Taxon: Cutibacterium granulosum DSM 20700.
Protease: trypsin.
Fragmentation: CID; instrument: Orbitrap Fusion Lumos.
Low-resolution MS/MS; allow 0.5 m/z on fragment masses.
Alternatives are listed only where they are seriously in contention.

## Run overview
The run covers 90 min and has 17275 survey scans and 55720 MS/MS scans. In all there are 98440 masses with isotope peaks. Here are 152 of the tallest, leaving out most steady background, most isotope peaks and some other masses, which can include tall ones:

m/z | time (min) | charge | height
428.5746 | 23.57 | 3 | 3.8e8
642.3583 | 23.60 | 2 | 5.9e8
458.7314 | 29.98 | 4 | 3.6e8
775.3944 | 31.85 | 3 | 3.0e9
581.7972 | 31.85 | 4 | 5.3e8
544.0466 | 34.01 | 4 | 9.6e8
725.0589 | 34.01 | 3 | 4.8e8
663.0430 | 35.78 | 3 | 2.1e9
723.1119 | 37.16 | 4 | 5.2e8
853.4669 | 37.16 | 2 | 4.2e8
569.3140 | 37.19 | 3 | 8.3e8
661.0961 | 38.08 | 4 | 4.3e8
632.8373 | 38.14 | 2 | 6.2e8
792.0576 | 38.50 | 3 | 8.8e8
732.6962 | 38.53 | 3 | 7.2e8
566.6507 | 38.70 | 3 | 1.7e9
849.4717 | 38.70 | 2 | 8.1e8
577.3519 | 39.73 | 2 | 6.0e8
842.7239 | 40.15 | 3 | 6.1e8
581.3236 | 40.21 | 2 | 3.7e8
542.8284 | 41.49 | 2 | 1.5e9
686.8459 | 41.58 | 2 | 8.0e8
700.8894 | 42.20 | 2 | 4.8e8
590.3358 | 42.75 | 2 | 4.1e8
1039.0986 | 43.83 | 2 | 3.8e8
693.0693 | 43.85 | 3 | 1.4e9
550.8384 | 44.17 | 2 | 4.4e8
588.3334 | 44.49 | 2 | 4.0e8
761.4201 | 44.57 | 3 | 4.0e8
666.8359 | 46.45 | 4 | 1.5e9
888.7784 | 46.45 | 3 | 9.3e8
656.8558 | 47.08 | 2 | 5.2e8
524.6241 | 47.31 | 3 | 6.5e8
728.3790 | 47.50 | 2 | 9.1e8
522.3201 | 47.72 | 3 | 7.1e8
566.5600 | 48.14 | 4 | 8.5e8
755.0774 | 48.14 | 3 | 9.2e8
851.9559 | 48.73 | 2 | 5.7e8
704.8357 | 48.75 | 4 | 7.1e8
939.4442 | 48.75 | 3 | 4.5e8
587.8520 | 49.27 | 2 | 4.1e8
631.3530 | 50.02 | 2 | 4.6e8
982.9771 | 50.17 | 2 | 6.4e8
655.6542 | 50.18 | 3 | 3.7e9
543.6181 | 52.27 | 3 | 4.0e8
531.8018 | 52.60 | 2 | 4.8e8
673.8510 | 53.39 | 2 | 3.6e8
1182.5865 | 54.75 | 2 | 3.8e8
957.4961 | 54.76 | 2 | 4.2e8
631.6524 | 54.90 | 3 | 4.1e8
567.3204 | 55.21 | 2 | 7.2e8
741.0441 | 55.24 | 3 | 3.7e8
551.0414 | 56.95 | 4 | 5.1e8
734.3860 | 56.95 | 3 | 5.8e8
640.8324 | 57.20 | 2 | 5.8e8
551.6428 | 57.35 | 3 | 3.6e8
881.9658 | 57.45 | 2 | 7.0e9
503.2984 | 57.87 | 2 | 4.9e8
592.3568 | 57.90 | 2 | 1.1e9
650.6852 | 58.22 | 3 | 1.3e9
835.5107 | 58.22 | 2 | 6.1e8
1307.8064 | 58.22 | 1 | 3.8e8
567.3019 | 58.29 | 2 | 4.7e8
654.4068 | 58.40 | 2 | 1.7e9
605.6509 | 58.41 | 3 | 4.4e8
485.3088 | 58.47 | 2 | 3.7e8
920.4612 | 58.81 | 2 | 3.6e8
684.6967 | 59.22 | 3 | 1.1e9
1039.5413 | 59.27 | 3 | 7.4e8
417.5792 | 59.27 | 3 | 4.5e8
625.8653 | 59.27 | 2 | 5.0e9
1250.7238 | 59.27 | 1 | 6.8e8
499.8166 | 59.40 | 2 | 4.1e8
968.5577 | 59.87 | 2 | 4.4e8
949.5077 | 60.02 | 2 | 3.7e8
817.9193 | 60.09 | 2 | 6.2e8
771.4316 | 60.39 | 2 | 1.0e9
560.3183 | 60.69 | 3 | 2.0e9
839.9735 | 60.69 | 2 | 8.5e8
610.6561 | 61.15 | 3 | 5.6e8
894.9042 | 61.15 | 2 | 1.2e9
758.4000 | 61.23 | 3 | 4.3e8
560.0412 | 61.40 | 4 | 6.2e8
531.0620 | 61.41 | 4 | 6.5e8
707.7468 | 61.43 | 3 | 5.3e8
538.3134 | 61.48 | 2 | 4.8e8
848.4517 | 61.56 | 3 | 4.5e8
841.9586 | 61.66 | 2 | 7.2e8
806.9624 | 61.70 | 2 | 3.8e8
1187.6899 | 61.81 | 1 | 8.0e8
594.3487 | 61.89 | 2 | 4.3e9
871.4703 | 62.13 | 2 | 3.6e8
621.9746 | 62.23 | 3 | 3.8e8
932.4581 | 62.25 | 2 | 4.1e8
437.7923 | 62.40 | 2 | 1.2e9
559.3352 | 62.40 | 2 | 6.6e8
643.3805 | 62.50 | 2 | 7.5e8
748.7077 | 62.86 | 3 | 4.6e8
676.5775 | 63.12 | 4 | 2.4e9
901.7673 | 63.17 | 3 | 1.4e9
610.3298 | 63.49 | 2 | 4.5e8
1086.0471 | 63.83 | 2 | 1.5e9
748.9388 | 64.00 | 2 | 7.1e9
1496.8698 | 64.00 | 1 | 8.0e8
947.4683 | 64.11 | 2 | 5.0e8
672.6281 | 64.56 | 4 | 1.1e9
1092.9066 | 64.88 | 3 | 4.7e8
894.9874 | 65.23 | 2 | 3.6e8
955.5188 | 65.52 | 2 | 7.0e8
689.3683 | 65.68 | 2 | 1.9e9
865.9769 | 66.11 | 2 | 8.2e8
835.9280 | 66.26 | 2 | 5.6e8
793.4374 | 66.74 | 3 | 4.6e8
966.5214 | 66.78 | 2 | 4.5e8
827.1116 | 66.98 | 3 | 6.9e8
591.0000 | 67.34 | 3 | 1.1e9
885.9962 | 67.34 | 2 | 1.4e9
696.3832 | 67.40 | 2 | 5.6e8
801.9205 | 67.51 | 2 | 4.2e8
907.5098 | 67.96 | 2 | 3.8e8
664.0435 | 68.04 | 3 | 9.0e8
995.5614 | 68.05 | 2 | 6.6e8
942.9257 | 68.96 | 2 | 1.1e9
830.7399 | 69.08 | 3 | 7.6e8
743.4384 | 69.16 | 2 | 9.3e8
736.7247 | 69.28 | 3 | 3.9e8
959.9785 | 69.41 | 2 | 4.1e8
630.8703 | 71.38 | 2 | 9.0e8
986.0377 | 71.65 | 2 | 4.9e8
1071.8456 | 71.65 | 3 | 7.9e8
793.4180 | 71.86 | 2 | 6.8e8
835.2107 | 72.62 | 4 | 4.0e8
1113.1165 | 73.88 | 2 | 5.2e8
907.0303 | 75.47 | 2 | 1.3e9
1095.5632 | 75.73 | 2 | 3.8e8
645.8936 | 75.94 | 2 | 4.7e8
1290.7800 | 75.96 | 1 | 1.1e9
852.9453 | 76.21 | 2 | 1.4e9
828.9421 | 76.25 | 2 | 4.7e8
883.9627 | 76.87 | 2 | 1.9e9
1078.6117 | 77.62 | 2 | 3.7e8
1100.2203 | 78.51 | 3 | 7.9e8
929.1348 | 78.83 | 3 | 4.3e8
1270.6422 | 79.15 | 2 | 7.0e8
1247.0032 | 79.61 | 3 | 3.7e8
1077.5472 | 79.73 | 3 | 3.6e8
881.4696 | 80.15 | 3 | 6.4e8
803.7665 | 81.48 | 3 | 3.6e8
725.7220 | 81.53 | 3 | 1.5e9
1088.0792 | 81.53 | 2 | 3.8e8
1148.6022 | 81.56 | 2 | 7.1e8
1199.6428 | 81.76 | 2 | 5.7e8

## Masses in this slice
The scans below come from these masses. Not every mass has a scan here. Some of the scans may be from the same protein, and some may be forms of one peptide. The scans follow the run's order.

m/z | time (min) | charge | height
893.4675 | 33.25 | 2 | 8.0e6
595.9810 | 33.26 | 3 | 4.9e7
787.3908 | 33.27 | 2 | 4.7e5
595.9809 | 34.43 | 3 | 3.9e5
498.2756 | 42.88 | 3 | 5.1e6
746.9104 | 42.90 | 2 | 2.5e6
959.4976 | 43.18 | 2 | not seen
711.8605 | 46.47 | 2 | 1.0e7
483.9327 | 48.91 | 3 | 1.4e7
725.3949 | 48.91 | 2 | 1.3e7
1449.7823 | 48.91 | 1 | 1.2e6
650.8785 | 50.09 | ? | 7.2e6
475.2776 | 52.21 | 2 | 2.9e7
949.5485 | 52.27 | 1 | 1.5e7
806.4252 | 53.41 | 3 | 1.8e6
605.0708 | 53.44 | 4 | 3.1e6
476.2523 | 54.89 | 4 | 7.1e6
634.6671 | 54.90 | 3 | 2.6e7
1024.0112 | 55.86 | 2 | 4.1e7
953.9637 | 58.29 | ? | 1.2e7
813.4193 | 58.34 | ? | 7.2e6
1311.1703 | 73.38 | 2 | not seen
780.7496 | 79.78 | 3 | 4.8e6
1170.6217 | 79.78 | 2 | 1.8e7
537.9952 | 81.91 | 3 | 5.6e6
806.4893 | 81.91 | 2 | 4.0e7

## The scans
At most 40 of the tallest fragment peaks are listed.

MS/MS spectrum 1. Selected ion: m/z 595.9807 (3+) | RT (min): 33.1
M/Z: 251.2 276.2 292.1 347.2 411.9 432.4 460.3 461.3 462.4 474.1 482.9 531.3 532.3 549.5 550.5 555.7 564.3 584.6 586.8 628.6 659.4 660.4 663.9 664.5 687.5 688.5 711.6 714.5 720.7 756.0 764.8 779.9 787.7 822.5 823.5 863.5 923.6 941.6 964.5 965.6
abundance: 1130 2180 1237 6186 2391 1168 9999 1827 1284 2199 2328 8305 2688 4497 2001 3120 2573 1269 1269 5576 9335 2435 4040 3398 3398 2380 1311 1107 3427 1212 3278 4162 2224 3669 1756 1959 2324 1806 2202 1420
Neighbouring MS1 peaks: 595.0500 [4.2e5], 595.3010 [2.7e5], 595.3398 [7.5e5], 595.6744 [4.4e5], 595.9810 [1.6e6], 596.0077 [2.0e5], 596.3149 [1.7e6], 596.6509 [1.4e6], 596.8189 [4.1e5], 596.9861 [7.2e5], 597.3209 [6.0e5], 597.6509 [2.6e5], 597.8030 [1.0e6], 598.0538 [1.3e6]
Peak annotations: 276.2 y2 | 347.2 y3 | 460.3 y4 | 531.3 y5 | 659.4 y6 | 822.5 y7 | 411.9 y7^2 | 923.6 y8 | 787.7 y15^2 | 863.5 b9 | 432.4 b9^2 | 964.5 b10 | 482.9 b10^2 | 564.3 b11^2 | 628.6 b12^2 | 663.9 b13^2 | 720.7 b14^2 | 756.0 b15^2 | 711.6 b14-18^2 | 461.3 y4 13C | 532.3 y5 13C | 660.4 y6 13C | 823.5 y7 13C | 965.6 b10 13C
What it could be:
#1 LVADHGGNVTYQALATR (high)
Source protein: D-3-phosphoglycerate dehydrogenase (H641_02103, U1FE84)

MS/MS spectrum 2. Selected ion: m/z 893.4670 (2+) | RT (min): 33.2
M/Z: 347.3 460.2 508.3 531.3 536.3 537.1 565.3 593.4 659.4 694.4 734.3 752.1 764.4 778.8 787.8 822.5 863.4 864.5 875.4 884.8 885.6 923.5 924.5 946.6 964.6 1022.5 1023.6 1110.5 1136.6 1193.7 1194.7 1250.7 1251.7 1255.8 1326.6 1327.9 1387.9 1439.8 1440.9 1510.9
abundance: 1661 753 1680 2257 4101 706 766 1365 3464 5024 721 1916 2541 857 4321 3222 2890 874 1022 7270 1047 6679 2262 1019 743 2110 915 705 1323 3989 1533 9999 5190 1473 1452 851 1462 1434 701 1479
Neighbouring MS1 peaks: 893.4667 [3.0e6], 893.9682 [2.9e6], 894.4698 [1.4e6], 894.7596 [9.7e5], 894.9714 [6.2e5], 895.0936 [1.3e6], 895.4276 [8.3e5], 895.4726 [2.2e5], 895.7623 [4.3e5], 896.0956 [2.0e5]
The same neutral mass as scan 1, in a different charge state and at about the same time. Recurring here: scan 1's b10, y3, y4, y5, y6, y7, y8 and y15^2.
Peak annotations: 347.3 y3 | 460.2 y4 | 531.3 y5 | 659.4 y6 | 822.5 y7 | 923.5 y8 | 1022.5 y9 | 1136.6 y10 | 1193.7 y11 | 1250.7 y12 | 1387.9 y13 | 694.4 y13^2 | 752.1 y14^2 | 787.8 y15^2 | 536.3 b5 | 593.4 b6 | 764.4 b8 | 863.4 b9 | 964.6 b10 | 1255.8 b12 | 1326.6 b13 | 1439.8 b14 | 1510.9 b15 | 946.6 b10-18 | 1110.5 b11-17 | 508.3 a5 | 565.3 a6 | 884.8 precursor-18^2 | 537.1 b5 13C | 864.5 b9 13C | 924.5 y8 13C | 1023.6 y9 13C | 1194.7 y11 13C | 1251.7 y12 13C | 1440.9 b14 13C
What it could be:
#1 LVADHGGNVTYQALATR (high)
Source protein: D-3-phosphoglycerate dehydrogenase (H641_02103, U1FE84)

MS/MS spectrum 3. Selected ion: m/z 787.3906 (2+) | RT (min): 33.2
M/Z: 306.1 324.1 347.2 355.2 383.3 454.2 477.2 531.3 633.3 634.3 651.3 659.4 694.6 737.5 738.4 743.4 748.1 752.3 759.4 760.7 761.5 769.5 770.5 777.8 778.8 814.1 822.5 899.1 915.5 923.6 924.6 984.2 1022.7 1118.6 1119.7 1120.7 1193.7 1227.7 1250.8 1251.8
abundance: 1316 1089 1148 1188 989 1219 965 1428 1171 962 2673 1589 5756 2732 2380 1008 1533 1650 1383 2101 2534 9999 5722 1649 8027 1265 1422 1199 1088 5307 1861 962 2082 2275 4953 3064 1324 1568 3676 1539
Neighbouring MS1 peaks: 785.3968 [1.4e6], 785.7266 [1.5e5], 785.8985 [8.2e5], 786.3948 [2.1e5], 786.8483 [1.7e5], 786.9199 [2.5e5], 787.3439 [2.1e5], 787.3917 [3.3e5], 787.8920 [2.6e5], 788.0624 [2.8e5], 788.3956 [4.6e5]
Compared with scan 2, this peptide measures about 212.15 Da lighter. The two peak together, so the shorter may have broken off the longer in the ion source. Shared peaks include scan 2's y5, y6, y7, y8, y9, y11, y12 and y13^2. Moved by the same mass: scan 2's b5 to 324.1 (b3 here), b9 to 651.3 (b7 here), b10 to 752.3 (b8 here), b14 to 1227.7 (b12 here).
Peak annotations: 347.2 y3 | 531.3 y5 | 659.4 y6 | 822.5 y7 | 923.6 y8 | 1022.7 y9 | 1193.7 y11 | 1250.8 y12 | 694.6 y13^2 | 324.1 b3 | 651.3 b7 | 752.3 b8 | 915.5 b9 | 1227.7 b12 | 1118.6 y10-18 | 1119.7 y10-17 | 306.1 b3-18 | 633.3 b7-18 | 778.8 precursor-18^2 | 924.6 y8 13C | 1120.7 y10-17 13C | 1251.8 y12 13C
What it could be:
#1 ADHGGNVTYQALATR (high)
Source protein: D-3-phosphoglycerate dehydrogenase (H641_02103, U1FE84)

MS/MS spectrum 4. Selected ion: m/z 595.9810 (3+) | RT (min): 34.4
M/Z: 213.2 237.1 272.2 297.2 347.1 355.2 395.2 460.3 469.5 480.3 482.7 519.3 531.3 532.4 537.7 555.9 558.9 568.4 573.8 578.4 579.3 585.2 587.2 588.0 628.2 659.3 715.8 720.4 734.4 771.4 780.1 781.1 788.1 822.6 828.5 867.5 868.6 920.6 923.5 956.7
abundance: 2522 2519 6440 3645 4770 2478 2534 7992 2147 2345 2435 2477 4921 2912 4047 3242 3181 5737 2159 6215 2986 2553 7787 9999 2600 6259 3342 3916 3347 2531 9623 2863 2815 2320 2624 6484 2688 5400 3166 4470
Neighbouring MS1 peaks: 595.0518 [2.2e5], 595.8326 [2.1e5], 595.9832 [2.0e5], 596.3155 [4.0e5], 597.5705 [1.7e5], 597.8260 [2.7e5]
The same precursor as scan 1. Shared peaks include scan 1's b10^2, b12^2, b14^2, y3, y4, y5, y6 and y8.
Peak annotations: 347.1 y3 | 460.3 y4 | 531.3 y5 | 659.3 y6 | 923.5 y8 | 213.2 b2 | 297.2 b6^2 | 482.7 b10^2 | 628.2 b12^2 | 720.4 b14^2
What it could be:
#1 LVADHGGNVTYQALATR (high)
Source protein: D-3-phosphoglycerate dehydrogenase (H641_02103, U1FE84)

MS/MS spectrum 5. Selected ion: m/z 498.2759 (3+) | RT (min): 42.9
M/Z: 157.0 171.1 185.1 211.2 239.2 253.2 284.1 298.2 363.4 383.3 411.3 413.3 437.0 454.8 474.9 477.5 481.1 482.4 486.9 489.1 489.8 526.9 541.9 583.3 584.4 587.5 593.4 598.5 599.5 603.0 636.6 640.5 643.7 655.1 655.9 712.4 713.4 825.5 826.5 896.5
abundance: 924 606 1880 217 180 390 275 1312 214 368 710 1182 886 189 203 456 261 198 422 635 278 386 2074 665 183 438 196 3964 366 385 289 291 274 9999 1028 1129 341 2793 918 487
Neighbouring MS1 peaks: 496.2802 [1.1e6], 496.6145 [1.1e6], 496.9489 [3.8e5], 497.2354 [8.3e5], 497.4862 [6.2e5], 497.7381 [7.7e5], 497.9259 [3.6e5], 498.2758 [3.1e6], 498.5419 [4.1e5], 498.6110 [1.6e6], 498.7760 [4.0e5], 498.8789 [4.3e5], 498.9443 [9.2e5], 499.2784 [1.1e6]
Peak annotations: 477.5 y8^2 | 541.9 y9^2 | 598.5 y10^2 | 655.1 y11^2 | 437.0 y11^3 | 185.1 b2 | 298.2 b3 | 411.3 b4 | 383.3 a4 | 157.0 a2 or y1-18
What it could be:
#1 ALLLENIHDEAVR (fairly high)
Source protein: D-3-phosphoglycerate dehydrogenase (H641_02103, U1FE84)

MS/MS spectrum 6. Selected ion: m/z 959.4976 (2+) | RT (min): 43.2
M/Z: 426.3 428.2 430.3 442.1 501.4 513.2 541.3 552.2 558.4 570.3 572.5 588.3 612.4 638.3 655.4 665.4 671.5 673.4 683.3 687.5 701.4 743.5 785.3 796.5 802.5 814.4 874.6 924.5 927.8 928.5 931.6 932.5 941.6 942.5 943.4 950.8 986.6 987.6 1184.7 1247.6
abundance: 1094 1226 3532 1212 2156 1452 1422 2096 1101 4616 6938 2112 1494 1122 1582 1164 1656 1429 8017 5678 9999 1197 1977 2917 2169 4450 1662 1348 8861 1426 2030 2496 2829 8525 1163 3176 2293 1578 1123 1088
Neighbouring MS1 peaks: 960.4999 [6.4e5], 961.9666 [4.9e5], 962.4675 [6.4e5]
Peak annotations: 588.3 y5 | 986.6 y9 | 1247.6 y11 | 874.6 y15^2 | 558.4 b5 | 671.5 b6 | 785.3 b7 | 932.5 b8 | 701.4 b13^2 or y6-18 | 950.8 precursor-18^2 | 987.6 y9 13C
What it could be:
#1 IGHLHLNM[Oxidation]PGIMADLNR (fairly high)
Source protein: D-3-phosphoglycerate dehydrogenase (H641_02103, U1FE84)

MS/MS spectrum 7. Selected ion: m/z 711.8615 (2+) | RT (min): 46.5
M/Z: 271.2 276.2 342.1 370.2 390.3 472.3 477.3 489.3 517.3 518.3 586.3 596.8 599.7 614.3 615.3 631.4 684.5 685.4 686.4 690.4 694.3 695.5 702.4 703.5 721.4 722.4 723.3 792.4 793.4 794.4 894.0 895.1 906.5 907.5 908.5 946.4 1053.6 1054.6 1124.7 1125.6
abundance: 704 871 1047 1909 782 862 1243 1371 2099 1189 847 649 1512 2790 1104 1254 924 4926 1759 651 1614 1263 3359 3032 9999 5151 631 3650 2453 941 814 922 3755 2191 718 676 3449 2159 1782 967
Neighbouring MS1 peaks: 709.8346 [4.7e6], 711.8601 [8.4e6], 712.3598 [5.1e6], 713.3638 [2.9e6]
Peak annotations: 276.2 y2 | 390.3 y3 | 477.3 y4 | 721.4 y6 | 792.4 y7 | 906.5 y8 | 1053.6 y9 | 1124.7 y10 | 370.2 b5 | 517.3 b6 | 631.4 b7 | 702.4 b8 | 946.4 b10 | 614.3 b7-17 | 685.4 b8-17 | 271.2 a4 | 489.3 a6 | 615.3 b7-17 13C | 686.4 b8-17 13C | 722.4 y6 13C | 907.5 y8 13C | 1054.6 y9 13C | 1125.6 y10 13C
What it could be:
#1 AGVAAFNAPFSNTR (high)
Source protein: D-3-phosphoglycerate dehydrogenase (H641_02103, U1FE84)

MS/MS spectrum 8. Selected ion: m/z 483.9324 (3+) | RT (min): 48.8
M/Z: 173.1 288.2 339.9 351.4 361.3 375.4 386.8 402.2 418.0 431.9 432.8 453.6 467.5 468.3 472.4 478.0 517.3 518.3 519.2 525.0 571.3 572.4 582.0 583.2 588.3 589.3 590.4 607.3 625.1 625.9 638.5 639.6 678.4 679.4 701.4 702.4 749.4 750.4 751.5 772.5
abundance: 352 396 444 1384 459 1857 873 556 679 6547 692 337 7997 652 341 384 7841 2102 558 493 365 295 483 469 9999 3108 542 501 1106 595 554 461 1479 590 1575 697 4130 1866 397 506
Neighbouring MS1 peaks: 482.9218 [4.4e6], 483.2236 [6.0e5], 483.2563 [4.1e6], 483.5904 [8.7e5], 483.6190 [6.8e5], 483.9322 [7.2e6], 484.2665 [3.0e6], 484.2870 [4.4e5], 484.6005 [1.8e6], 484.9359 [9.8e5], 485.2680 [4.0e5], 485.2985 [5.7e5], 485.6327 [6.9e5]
Peak annotations: 288.2 y2 | 402.2 y3 | 517.3 y4 | 588.3 y5 | 701.4 y6 | 351.4 y6^2 | 772.5 y7 | 386.8 y7^2 | 607.3 b6 | 678.4 b7 | 339.9 b7^2 | 749.4 b8 | 375.4 b8^2 | 431.9 b9^2 | 467.5 b10^2 | 525.0 b11^2 | 582.0 b12^2 | 638.5 b13^2 | 571.3 y5-17 | 518.3 y4 13C | 589.3 y5 13C | 679.4 b7 13C | 702.4 y6 13C | 750.4 b8 13C
What it could be:
#1 GHVVDVAALADNLR (high)
Source protein: D-3-phosphoglycerate dehydrogenase (H641_02103, U1FE84)

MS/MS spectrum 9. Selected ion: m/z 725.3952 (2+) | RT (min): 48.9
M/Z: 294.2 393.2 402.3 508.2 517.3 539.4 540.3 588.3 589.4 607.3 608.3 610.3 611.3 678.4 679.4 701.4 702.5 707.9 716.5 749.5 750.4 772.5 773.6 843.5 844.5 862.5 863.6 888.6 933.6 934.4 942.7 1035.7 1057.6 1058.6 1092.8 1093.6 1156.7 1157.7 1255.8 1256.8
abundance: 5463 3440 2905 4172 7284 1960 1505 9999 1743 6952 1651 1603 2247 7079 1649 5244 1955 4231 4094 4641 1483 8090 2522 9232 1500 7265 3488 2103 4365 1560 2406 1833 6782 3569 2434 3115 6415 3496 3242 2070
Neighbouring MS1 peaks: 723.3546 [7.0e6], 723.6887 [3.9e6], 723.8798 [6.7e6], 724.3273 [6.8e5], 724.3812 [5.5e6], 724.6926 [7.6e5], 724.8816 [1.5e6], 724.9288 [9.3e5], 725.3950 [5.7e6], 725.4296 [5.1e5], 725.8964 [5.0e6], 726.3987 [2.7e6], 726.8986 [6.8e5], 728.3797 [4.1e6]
Same neutral mass as scan 8, in a different charge state and at about the same time. The peaks in common include that scan's b6, b7, b8, y3, y4, y5, y6 and y7.
Peak annotations: 402.3 y3 | 517.3 y4 | 588.3 y5 | 701.4 y6 | 772.5 y7 | 843.5 y8 | 942.7 y9 | 1057.6 y10 | 1156.7 y11 | 1255.8 y12 | 294.2 b3 | 393.2 b4 | 508.2 b5 | 607.3 b6 | 678.4 b7 | 749.5 b8 | 862.5 b9 | 933.6 b10 | 716.5 precursor-18^2 | 608.3 b6 13C | 679.4 b7 13C | 702.5 y6 13C | 750.4 b8 13C | 773.6 y7 13C | 863.6 b9 13C | 934.4 b10 13C | 1058.6 y10 13C | 1157.7 y11 13C | 1256.8 y12 13C
What it could be:
#1 GHVVDVAALADNLR (high)
Source protein: D-3-phosphoglycerate dehydrogenase (H641_02103, U1FE84)

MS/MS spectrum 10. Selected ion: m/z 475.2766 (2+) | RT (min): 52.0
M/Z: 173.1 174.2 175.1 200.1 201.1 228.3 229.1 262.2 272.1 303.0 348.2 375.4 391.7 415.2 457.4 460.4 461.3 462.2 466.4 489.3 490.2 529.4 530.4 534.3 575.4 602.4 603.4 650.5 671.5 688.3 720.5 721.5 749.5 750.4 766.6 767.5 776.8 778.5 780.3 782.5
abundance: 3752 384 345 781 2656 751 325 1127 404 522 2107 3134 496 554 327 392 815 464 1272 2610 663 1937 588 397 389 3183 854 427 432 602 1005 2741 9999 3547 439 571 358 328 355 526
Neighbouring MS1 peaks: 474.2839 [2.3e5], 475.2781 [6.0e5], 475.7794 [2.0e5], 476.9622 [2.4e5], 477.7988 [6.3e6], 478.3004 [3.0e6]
Peak annotations: 262.2 y2 | 489.3 y4 | 602.4 y5 | 749.5 y6 | 201.1 b2 | 348.2 b3 | 461.3 b4 | 575.4 b5 | 688.3 b6 | 671.5 b6-17 | 173.1 a2 | 375.4 y3 or y6^2 | 466.4 precursor-18^2 | 490.2 y4 13C | 603.4 y5 13C | 750.4 y6 13C
What it could be:
#1 SLFLNLSR (high)
Source protein: D-3-phosphoglycerate dehydrogenase (H641_02103, U1FE84)

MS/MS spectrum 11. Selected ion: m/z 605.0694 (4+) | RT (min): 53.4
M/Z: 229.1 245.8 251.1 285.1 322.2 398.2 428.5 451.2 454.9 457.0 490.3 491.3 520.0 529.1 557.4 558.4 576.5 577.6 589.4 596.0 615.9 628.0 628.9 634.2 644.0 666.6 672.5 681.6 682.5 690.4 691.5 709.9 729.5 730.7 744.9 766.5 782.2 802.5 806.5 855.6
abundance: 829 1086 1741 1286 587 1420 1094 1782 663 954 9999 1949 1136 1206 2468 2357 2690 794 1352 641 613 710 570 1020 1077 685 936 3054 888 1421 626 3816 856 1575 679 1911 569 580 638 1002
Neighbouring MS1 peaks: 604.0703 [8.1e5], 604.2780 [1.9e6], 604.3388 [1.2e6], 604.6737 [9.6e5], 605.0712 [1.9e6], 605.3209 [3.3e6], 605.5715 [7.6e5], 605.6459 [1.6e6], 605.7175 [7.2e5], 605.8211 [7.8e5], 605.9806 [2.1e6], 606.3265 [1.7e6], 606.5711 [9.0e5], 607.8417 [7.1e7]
Peak annotations: 576.5 y11^2 | 454.9 y13^3 | 709.9 y14^2 | 782.2 y16^2 | 229.1 b2 | 855.6 b7 | 428.5 b7^2 | 457.0 b8^2 | 529.1 b10^2 | 634.2 b12^2 | 672.5 y13-18^2 | 766.5 b15-18^2 | 681.6 y13^2 or y20^3
What it could be:
#1 VEFRPLLGSGPLPDAEAVHDAAR (high)
Source protein: Cobalamin biosynthesis protein CobD (cobD, U1GEH3)

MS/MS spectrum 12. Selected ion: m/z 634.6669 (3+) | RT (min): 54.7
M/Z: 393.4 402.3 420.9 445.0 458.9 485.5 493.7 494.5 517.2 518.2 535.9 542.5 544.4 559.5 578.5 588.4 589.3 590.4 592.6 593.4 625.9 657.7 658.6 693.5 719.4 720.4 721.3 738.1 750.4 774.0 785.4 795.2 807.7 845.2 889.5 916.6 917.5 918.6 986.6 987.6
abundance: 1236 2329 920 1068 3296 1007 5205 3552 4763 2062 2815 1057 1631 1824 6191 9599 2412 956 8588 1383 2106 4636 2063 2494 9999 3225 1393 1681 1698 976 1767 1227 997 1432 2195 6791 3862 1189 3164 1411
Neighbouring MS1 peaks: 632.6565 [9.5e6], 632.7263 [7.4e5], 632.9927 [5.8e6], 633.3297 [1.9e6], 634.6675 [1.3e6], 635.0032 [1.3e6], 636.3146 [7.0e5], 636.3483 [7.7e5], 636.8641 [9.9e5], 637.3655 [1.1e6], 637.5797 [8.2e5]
Compared with scan 6, this peptide measures about 16.00 Da lighter. Shared peaks include scan 6's b7, y5 and y9. Shifted by that mass: that scan's b8 to 916.6.
Peak annotations: 402.3 y3 | 517.2 y4 | 588.4 y5 | 719.4 y6 | 889.5 y8 | 986.6 y9 | 493.7 y9^2 | 559.5 y10^2 | 785.4 b7 | 916.6 b8 | 458.9 b8^2 | 535.9 b10^2 | 592.6 b11^2 | 657.7 b12^2 | 693.5 b13^2 | 807.7 b15^2 | 393.4 b7^2 or a4 | 518.2 y4 13C | 589.3 y5 13C | 720.4 y6 13C | 917.5 b8 13C | 987.6 y9 13C
What it could be:
#1 IGHLHLNMPGIMADLNR (high)
Source protein: D-3-phosphoglycerate dehydrogenase (H641_02103, U1FE84)

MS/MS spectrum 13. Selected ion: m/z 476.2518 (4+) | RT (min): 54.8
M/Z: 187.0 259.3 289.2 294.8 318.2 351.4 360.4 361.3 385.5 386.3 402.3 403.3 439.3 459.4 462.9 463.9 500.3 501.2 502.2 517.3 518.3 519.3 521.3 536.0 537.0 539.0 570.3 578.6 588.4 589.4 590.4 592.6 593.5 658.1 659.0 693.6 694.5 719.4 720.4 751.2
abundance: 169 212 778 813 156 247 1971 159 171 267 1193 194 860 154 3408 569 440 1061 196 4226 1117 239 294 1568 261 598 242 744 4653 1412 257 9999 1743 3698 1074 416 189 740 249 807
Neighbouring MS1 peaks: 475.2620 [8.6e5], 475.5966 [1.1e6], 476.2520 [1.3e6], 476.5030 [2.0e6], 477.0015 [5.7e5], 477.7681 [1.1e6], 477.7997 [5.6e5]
The same neutral mass as scan 12, at another charge and at about the same time. The peaks in common include that scan's b10^2, b11^2, b12^2, b13^2, y3, y4, y5 and y6.
Peak annotations: 289.2 y2 | 402.3 y3 | 517.3 y4 | 259.3 y4^2 | 588.4 y5 | 294.8 y5^2 | 719.4 y6 | 360.4 y6^2 | 536.0 b10^2 | 592.6 b11^2 | 658.1 b12^2 | 439.3 b12^3 | 693.6 b13^2 | 462.9 b13^3 | 751.2 b14^2 | 501.2 b14^3 | 500.3 y4-17 | 570.3 y5-18 | 518.3 y4 13C | 589.4 y5 13C | 720.4 y6 13C
What it could be:
#1 IGHLHLNMPGIMADLNR (fairly high)
Source protein: D-3-phosphoglycerate dehydrogenase (H641_02103, U1FE84)

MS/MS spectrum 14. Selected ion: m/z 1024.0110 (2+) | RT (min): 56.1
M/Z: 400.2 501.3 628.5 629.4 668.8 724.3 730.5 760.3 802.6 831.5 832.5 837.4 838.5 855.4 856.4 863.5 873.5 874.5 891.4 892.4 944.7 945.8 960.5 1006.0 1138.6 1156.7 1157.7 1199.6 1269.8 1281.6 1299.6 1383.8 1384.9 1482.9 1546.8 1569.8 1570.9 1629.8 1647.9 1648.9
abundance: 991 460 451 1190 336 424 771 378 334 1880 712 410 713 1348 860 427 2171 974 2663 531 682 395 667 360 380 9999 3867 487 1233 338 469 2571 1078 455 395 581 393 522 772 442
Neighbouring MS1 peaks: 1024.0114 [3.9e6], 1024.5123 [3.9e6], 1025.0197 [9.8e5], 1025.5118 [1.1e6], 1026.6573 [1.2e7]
Peak annotations: 400.2 y4 | 501.3 y5 | 629.4 y7 | 730.5 y8 | 831.5 y9 | 944.7 y10 | 1156.7 y12 | 1269.8 y13 | 1383.8 y14 | 1482.9 y15 | 1569.8 y16 | 891.4 b9 | 1546.8 b16 | 1647.9 b17 | 1138.6 y12-18 | 760.3 b8-18 | 873.5 b9-18 | 1199.6 b12-17 | 1299.6 b13-18 | 1629.8 b17-18 | 863.5 a9 | 960.5 a10 | 832.5 y9 13C | 892.4 b9 13C | 945.8 y10 13C | 1157.7 y12 13C | 1384.9 y14 13C | 1570.9 y16 13C | 1648.9 b17 13C
What it could be:
#1 ASTSMSVNLPDITTGATPGAR (high)
Source protein: D-3-phosphoglycerate dehydrogenase (H641_02103, U1FE84)

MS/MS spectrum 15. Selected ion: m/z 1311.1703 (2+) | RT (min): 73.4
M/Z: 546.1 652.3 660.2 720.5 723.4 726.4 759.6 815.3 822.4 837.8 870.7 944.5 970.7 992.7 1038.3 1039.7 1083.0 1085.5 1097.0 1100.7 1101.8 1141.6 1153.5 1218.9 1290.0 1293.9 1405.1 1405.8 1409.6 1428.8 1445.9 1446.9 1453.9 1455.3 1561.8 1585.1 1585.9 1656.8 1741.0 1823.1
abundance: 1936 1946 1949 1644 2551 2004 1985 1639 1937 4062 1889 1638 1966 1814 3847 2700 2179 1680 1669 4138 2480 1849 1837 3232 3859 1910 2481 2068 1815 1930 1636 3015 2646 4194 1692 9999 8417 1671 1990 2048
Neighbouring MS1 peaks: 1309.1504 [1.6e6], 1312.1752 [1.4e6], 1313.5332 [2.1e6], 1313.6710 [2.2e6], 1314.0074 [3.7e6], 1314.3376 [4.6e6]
Peak annotations: 944.5 y8 | 1100.7 y9 | 1445.9 y12 | 723.4 y12^2 | 837.8 y14^2 | 720.5 b7 | 1428.8 y12-17 | 1656.8 y14-17 | 815.3 b8-18 or y7 | 1101.8 y9 13C
What it could be:
#1 GELGYTVLDIDETDRELLVDVTR (fairly high)
Source protein: D-3-phosphoglycerate dehydrogenase (H641_02103, U1FE84)

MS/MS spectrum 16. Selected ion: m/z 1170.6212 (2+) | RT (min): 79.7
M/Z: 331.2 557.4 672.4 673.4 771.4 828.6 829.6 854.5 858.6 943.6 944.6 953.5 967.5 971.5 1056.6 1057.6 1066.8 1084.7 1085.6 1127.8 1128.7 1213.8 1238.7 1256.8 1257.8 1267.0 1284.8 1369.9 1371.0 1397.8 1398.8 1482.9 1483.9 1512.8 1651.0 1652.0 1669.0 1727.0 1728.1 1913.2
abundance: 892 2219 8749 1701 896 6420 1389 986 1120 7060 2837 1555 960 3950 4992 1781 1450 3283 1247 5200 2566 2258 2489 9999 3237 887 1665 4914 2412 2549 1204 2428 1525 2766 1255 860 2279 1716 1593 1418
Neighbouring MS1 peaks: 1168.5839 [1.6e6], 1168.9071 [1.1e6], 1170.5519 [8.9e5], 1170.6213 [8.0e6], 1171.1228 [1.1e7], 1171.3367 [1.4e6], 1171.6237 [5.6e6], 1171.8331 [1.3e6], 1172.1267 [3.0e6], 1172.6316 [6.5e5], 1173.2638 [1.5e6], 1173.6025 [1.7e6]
Peak annotations: 331.2 y3 | 557.4 y5 | 672.4 y6 | 771.4 y7 | 828.6 y8 | 943.6 y9 | 1056.6 y10 | 1127.8 y11 | 1256.8 y12 | 1369.9 y13 | 1482.9 y14 | 1727.0 y16 | 1913.2 y18 | 858.6 b9 | 971.5 b10 | 1084.7 b11 | 1213.8 b12 | 1284.8 b13 | 1397.8 b14 | 1512.8 b15 | 1669.0 b17 | 1238.7 y12-18 | 953.5 b10-18 | 1066.8 b11-18 | 1651.0 b17-18 | 673.4 y6 13C | 829.6 y8 13C | 944.6 y9 13C | 1057.6 y10 13C | 1085.6 b11 13C | 1128.7 y11 13C | 1257.8 y12 13C | 1371.0 y13 13C | 1398.8 b14 13C | 1483.9 y14 13C | 1652.0 b17-18 13C | 1728.1 y16 13C
What it could be:
#1 VSGALGEDELIEALDGVDLLGVR (high)
Source protein: D-3-phosphoglycerate dehydrogenase (H641_02103, U1FE84)

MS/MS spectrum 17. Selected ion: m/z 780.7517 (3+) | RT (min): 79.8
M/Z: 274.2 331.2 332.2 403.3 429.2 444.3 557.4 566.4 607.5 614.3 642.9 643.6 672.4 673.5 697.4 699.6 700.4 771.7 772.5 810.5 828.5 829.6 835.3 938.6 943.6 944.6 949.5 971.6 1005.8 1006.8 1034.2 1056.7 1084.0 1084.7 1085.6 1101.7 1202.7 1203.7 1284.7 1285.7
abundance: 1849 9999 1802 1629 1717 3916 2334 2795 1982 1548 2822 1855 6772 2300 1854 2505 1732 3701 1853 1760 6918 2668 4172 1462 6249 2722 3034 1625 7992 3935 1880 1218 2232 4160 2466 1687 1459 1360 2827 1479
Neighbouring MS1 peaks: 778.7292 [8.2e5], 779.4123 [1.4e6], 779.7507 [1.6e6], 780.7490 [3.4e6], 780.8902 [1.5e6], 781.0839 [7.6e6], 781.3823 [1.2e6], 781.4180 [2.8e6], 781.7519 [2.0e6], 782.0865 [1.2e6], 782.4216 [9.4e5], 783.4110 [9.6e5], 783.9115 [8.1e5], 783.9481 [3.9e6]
Same neutral mass as scan 16, in a different charge state and at about the same time. Shared peaks include that scan's b13, y3, y5, y6, y7, y8, y9 and y10.
Peak annotations: 274.2 y2 | 331.2 y3 | 444.3 y4 | 557.4 y5 | 672.4 y6 | 771.7 y7 | 828.5 y8 | 943.6 y9 | 1056.7 y10 | 614.3 b7 | 971.6 b10 | 1084.7 b11 | 607.5 b12^2 | 1284.7 b13 | 642.9 b13^2 | 699.6 b14^2 | 835.3 b17^2 | 949.5 b19^2 | 1005.8 b20^2 | 1034.2 b21^2 | 1084.0 b22^2 | 810.5 y8-18 | 673.5 y6 13C | 772.5 y7 13C | 829.6 y8 13C | 944.6 y9 13C | 1085.6 b11 13C | 1285.7 b13 13C
What it could be:
#1 VSGALGEDELIEALDGVDLLGVR (high)
Source protein: D-3-phosphoglycerate dehydrogenase (H641_02103, U1FE84)

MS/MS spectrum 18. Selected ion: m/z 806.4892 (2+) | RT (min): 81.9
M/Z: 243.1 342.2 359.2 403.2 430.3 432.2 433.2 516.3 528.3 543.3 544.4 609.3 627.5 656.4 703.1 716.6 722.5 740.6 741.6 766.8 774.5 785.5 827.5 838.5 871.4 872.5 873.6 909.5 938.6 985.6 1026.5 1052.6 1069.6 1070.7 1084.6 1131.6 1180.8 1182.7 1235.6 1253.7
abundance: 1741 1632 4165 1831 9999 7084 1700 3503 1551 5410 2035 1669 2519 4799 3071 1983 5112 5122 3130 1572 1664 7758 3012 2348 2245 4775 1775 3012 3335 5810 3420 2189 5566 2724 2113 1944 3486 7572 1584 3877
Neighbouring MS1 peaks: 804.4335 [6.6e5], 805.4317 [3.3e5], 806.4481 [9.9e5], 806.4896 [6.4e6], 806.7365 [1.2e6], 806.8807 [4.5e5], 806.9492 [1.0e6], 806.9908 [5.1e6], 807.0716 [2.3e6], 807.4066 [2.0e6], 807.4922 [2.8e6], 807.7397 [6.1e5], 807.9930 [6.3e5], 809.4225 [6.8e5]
Peak annotations: 359.2 y3 | 430.3 y4 | 543.3 y5 | 656.4 y6 | 785.5 y7 | 872.5 y8 | 985.6 y9 | 1084.6 y10 | 528.3 b5 | 627.5 b6 | 740.6 b7 | 827.5 b8 | 1069.6 b10 | 1182.7 b11 | 1253.7 b12 | 342.2 y3-17 | 609.3 b6-18 | 1052.6 b10-17 | 544.4 y5 13C | 741.6 b7 13C | 873.6 y8 13C | 1070.7 b10 13C
What it could be:
#1 SVVELVISEIIALAR (high)
Source protein: D-3-phosphoglycerate dehydrogenase (H641_02103, U1FE84)

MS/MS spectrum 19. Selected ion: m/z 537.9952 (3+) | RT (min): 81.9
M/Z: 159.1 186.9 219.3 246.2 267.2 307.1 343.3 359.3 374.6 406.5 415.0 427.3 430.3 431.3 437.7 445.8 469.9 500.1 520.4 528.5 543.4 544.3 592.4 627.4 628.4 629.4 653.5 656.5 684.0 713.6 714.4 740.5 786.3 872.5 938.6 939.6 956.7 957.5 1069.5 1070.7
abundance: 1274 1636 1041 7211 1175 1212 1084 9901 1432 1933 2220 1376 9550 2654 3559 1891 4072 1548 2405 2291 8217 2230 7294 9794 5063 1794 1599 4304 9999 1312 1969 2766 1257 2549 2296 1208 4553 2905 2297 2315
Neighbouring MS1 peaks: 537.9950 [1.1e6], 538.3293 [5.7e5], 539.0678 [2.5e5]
Same neutral mass as scan 18, at another charge and at about the same time. The peaks in common include scan 18's b7, b10, y3, y4, y5, y6 and y8.
Peak annotations: 246.2 y2 | 359.3 y3 | 430.3 y4 | 543.4 y5 | 656.5 y6 | 872.5 y8 | 713.6 y13^2 | 740.5 b7 | 956.7 b9 | 1069.5 b10 | 684.0 b13^2 | 469.9 b9-18^2 | 159.1 a2 | 627.4 b6 or b12^2 | 431.3 y4 13C | 544.3 y5 13C | 957.5 b9 13C
What it could be:
#1 SVVELVISEIIALAR (high)
Source protein: D-3-phosphoglycerate dehydrogenase (H641_02103, U1FE84)

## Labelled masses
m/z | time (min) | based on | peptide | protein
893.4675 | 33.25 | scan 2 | LVADHGGNVTYQALATR | D-3-phosphoglycerate dehydrogenase (U1FE84)
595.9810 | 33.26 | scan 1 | LVADHGGNVTYQALATR | D-3-phosphoglycerate dehydrogenase (U1FE84)
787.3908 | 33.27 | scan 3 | ADHGGNVTYQALATR | D-3-phosphoglycerate dehydrogenase (U1FE84)
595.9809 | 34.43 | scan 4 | LVADHGGNVTYQALATR | D-3-phosphoglycerate dehydrogenase (U1FE84)
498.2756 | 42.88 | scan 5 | ALLLENIHDEAVR | D-3-phosphoglycerate dehydrogenase (U1FE84)
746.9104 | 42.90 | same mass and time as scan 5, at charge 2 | ALLLENIHDEAVR | D-3-phosphoglycerate dehydrogenase (U1FE84)
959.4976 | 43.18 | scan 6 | IGHLHLNM[Oxidation]PGIMADLNR | D-3-phosphoglycerate dehydrogenase (U1FE84)
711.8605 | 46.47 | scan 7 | AGVAAFNAPFSNTR | D-3-phosphoglycerate dehydrogenase (U1FE84)
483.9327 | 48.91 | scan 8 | GHVVDVAALADNLR | D-3-phosphoglycerate dehydrogenase (U1FE84)
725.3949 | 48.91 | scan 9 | GHVVDVAALADNLR | D-3-phosphoglycerate dehydrogenase (U1FE84)
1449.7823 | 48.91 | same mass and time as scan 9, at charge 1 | GHVVDVAALADNLR | D-3-phosphoglycerate dehydrogenase (U1FE84)
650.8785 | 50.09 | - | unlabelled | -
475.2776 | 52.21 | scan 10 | SLFLNLSR | D-3-phosphoglycerate dehydrogenase (U1FE84)
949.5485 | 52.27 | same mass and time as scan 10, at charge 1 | SLFLNLSR | D-3-phosphoglycerate dehydrogenase (U1FE84)
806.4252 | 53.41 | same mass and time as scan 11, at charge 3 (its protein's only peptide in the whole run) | VEFRPLLGSGPLPDAEAVHDAAR | cobD (rests on one peptide)
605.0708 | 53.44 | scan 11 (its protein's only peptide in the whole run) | VEFRPLLGSGPLPDAEAVHDAAR | cobD (rests on one peptide)
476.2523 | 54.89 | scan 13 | IGHLHLNMPGIMADLNR | D-3-phosphoglycerate dehydrogenase (U1FE84)
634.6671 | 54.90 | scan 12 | IGHLHLNMPGIMADLNR | D-3-phosphoglycerate dehydrogenase (U1FE84)
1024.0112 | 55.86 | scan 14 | ASTSMSVNLPDITTGATPGAR | D-3-phosphoglycerate dehydrogenase (U1FE84)
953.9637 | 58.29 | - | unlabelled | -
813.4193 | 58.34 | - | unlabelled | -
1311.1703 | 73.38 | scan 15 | GELGYTVLDIDETDRELLVDVTR | D-3-phosphoglycerate dehydrogenase (U1FE84)
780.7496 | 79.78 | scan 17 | VSGALGEDELIEALDGVDLLGVR | D-3-phosphoglycerate dehydrogenase (U1FE84)
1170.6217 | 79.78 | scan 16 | VSGALGEDELIEALDGVDLLGVR | D-3-phosphoglycerate dehydrogenase (U1FE84)
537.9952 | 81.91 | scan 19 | SVVELVISEIIALAR | D-3-phosphoglycerate dehydrogenase (U1FE84)
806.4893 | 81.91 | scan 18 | SVVELVISEIIALAR | D-3-phosphoglycerate dehydrogenase (U1FE84)

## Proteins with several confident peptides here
- Scans 1, 2, 3, 4, 5, 6, 7, 8, 9, 10, 12, 13, 14, 15, 16, 17, 18 and 19: 11 peptides of D-3-phosphoglycerate dehydrogenase (H641_02103, U1FE84). These scans cover residues 3-15, 27-49, 87-115, 223-244 and 309-386 of its 396 residues.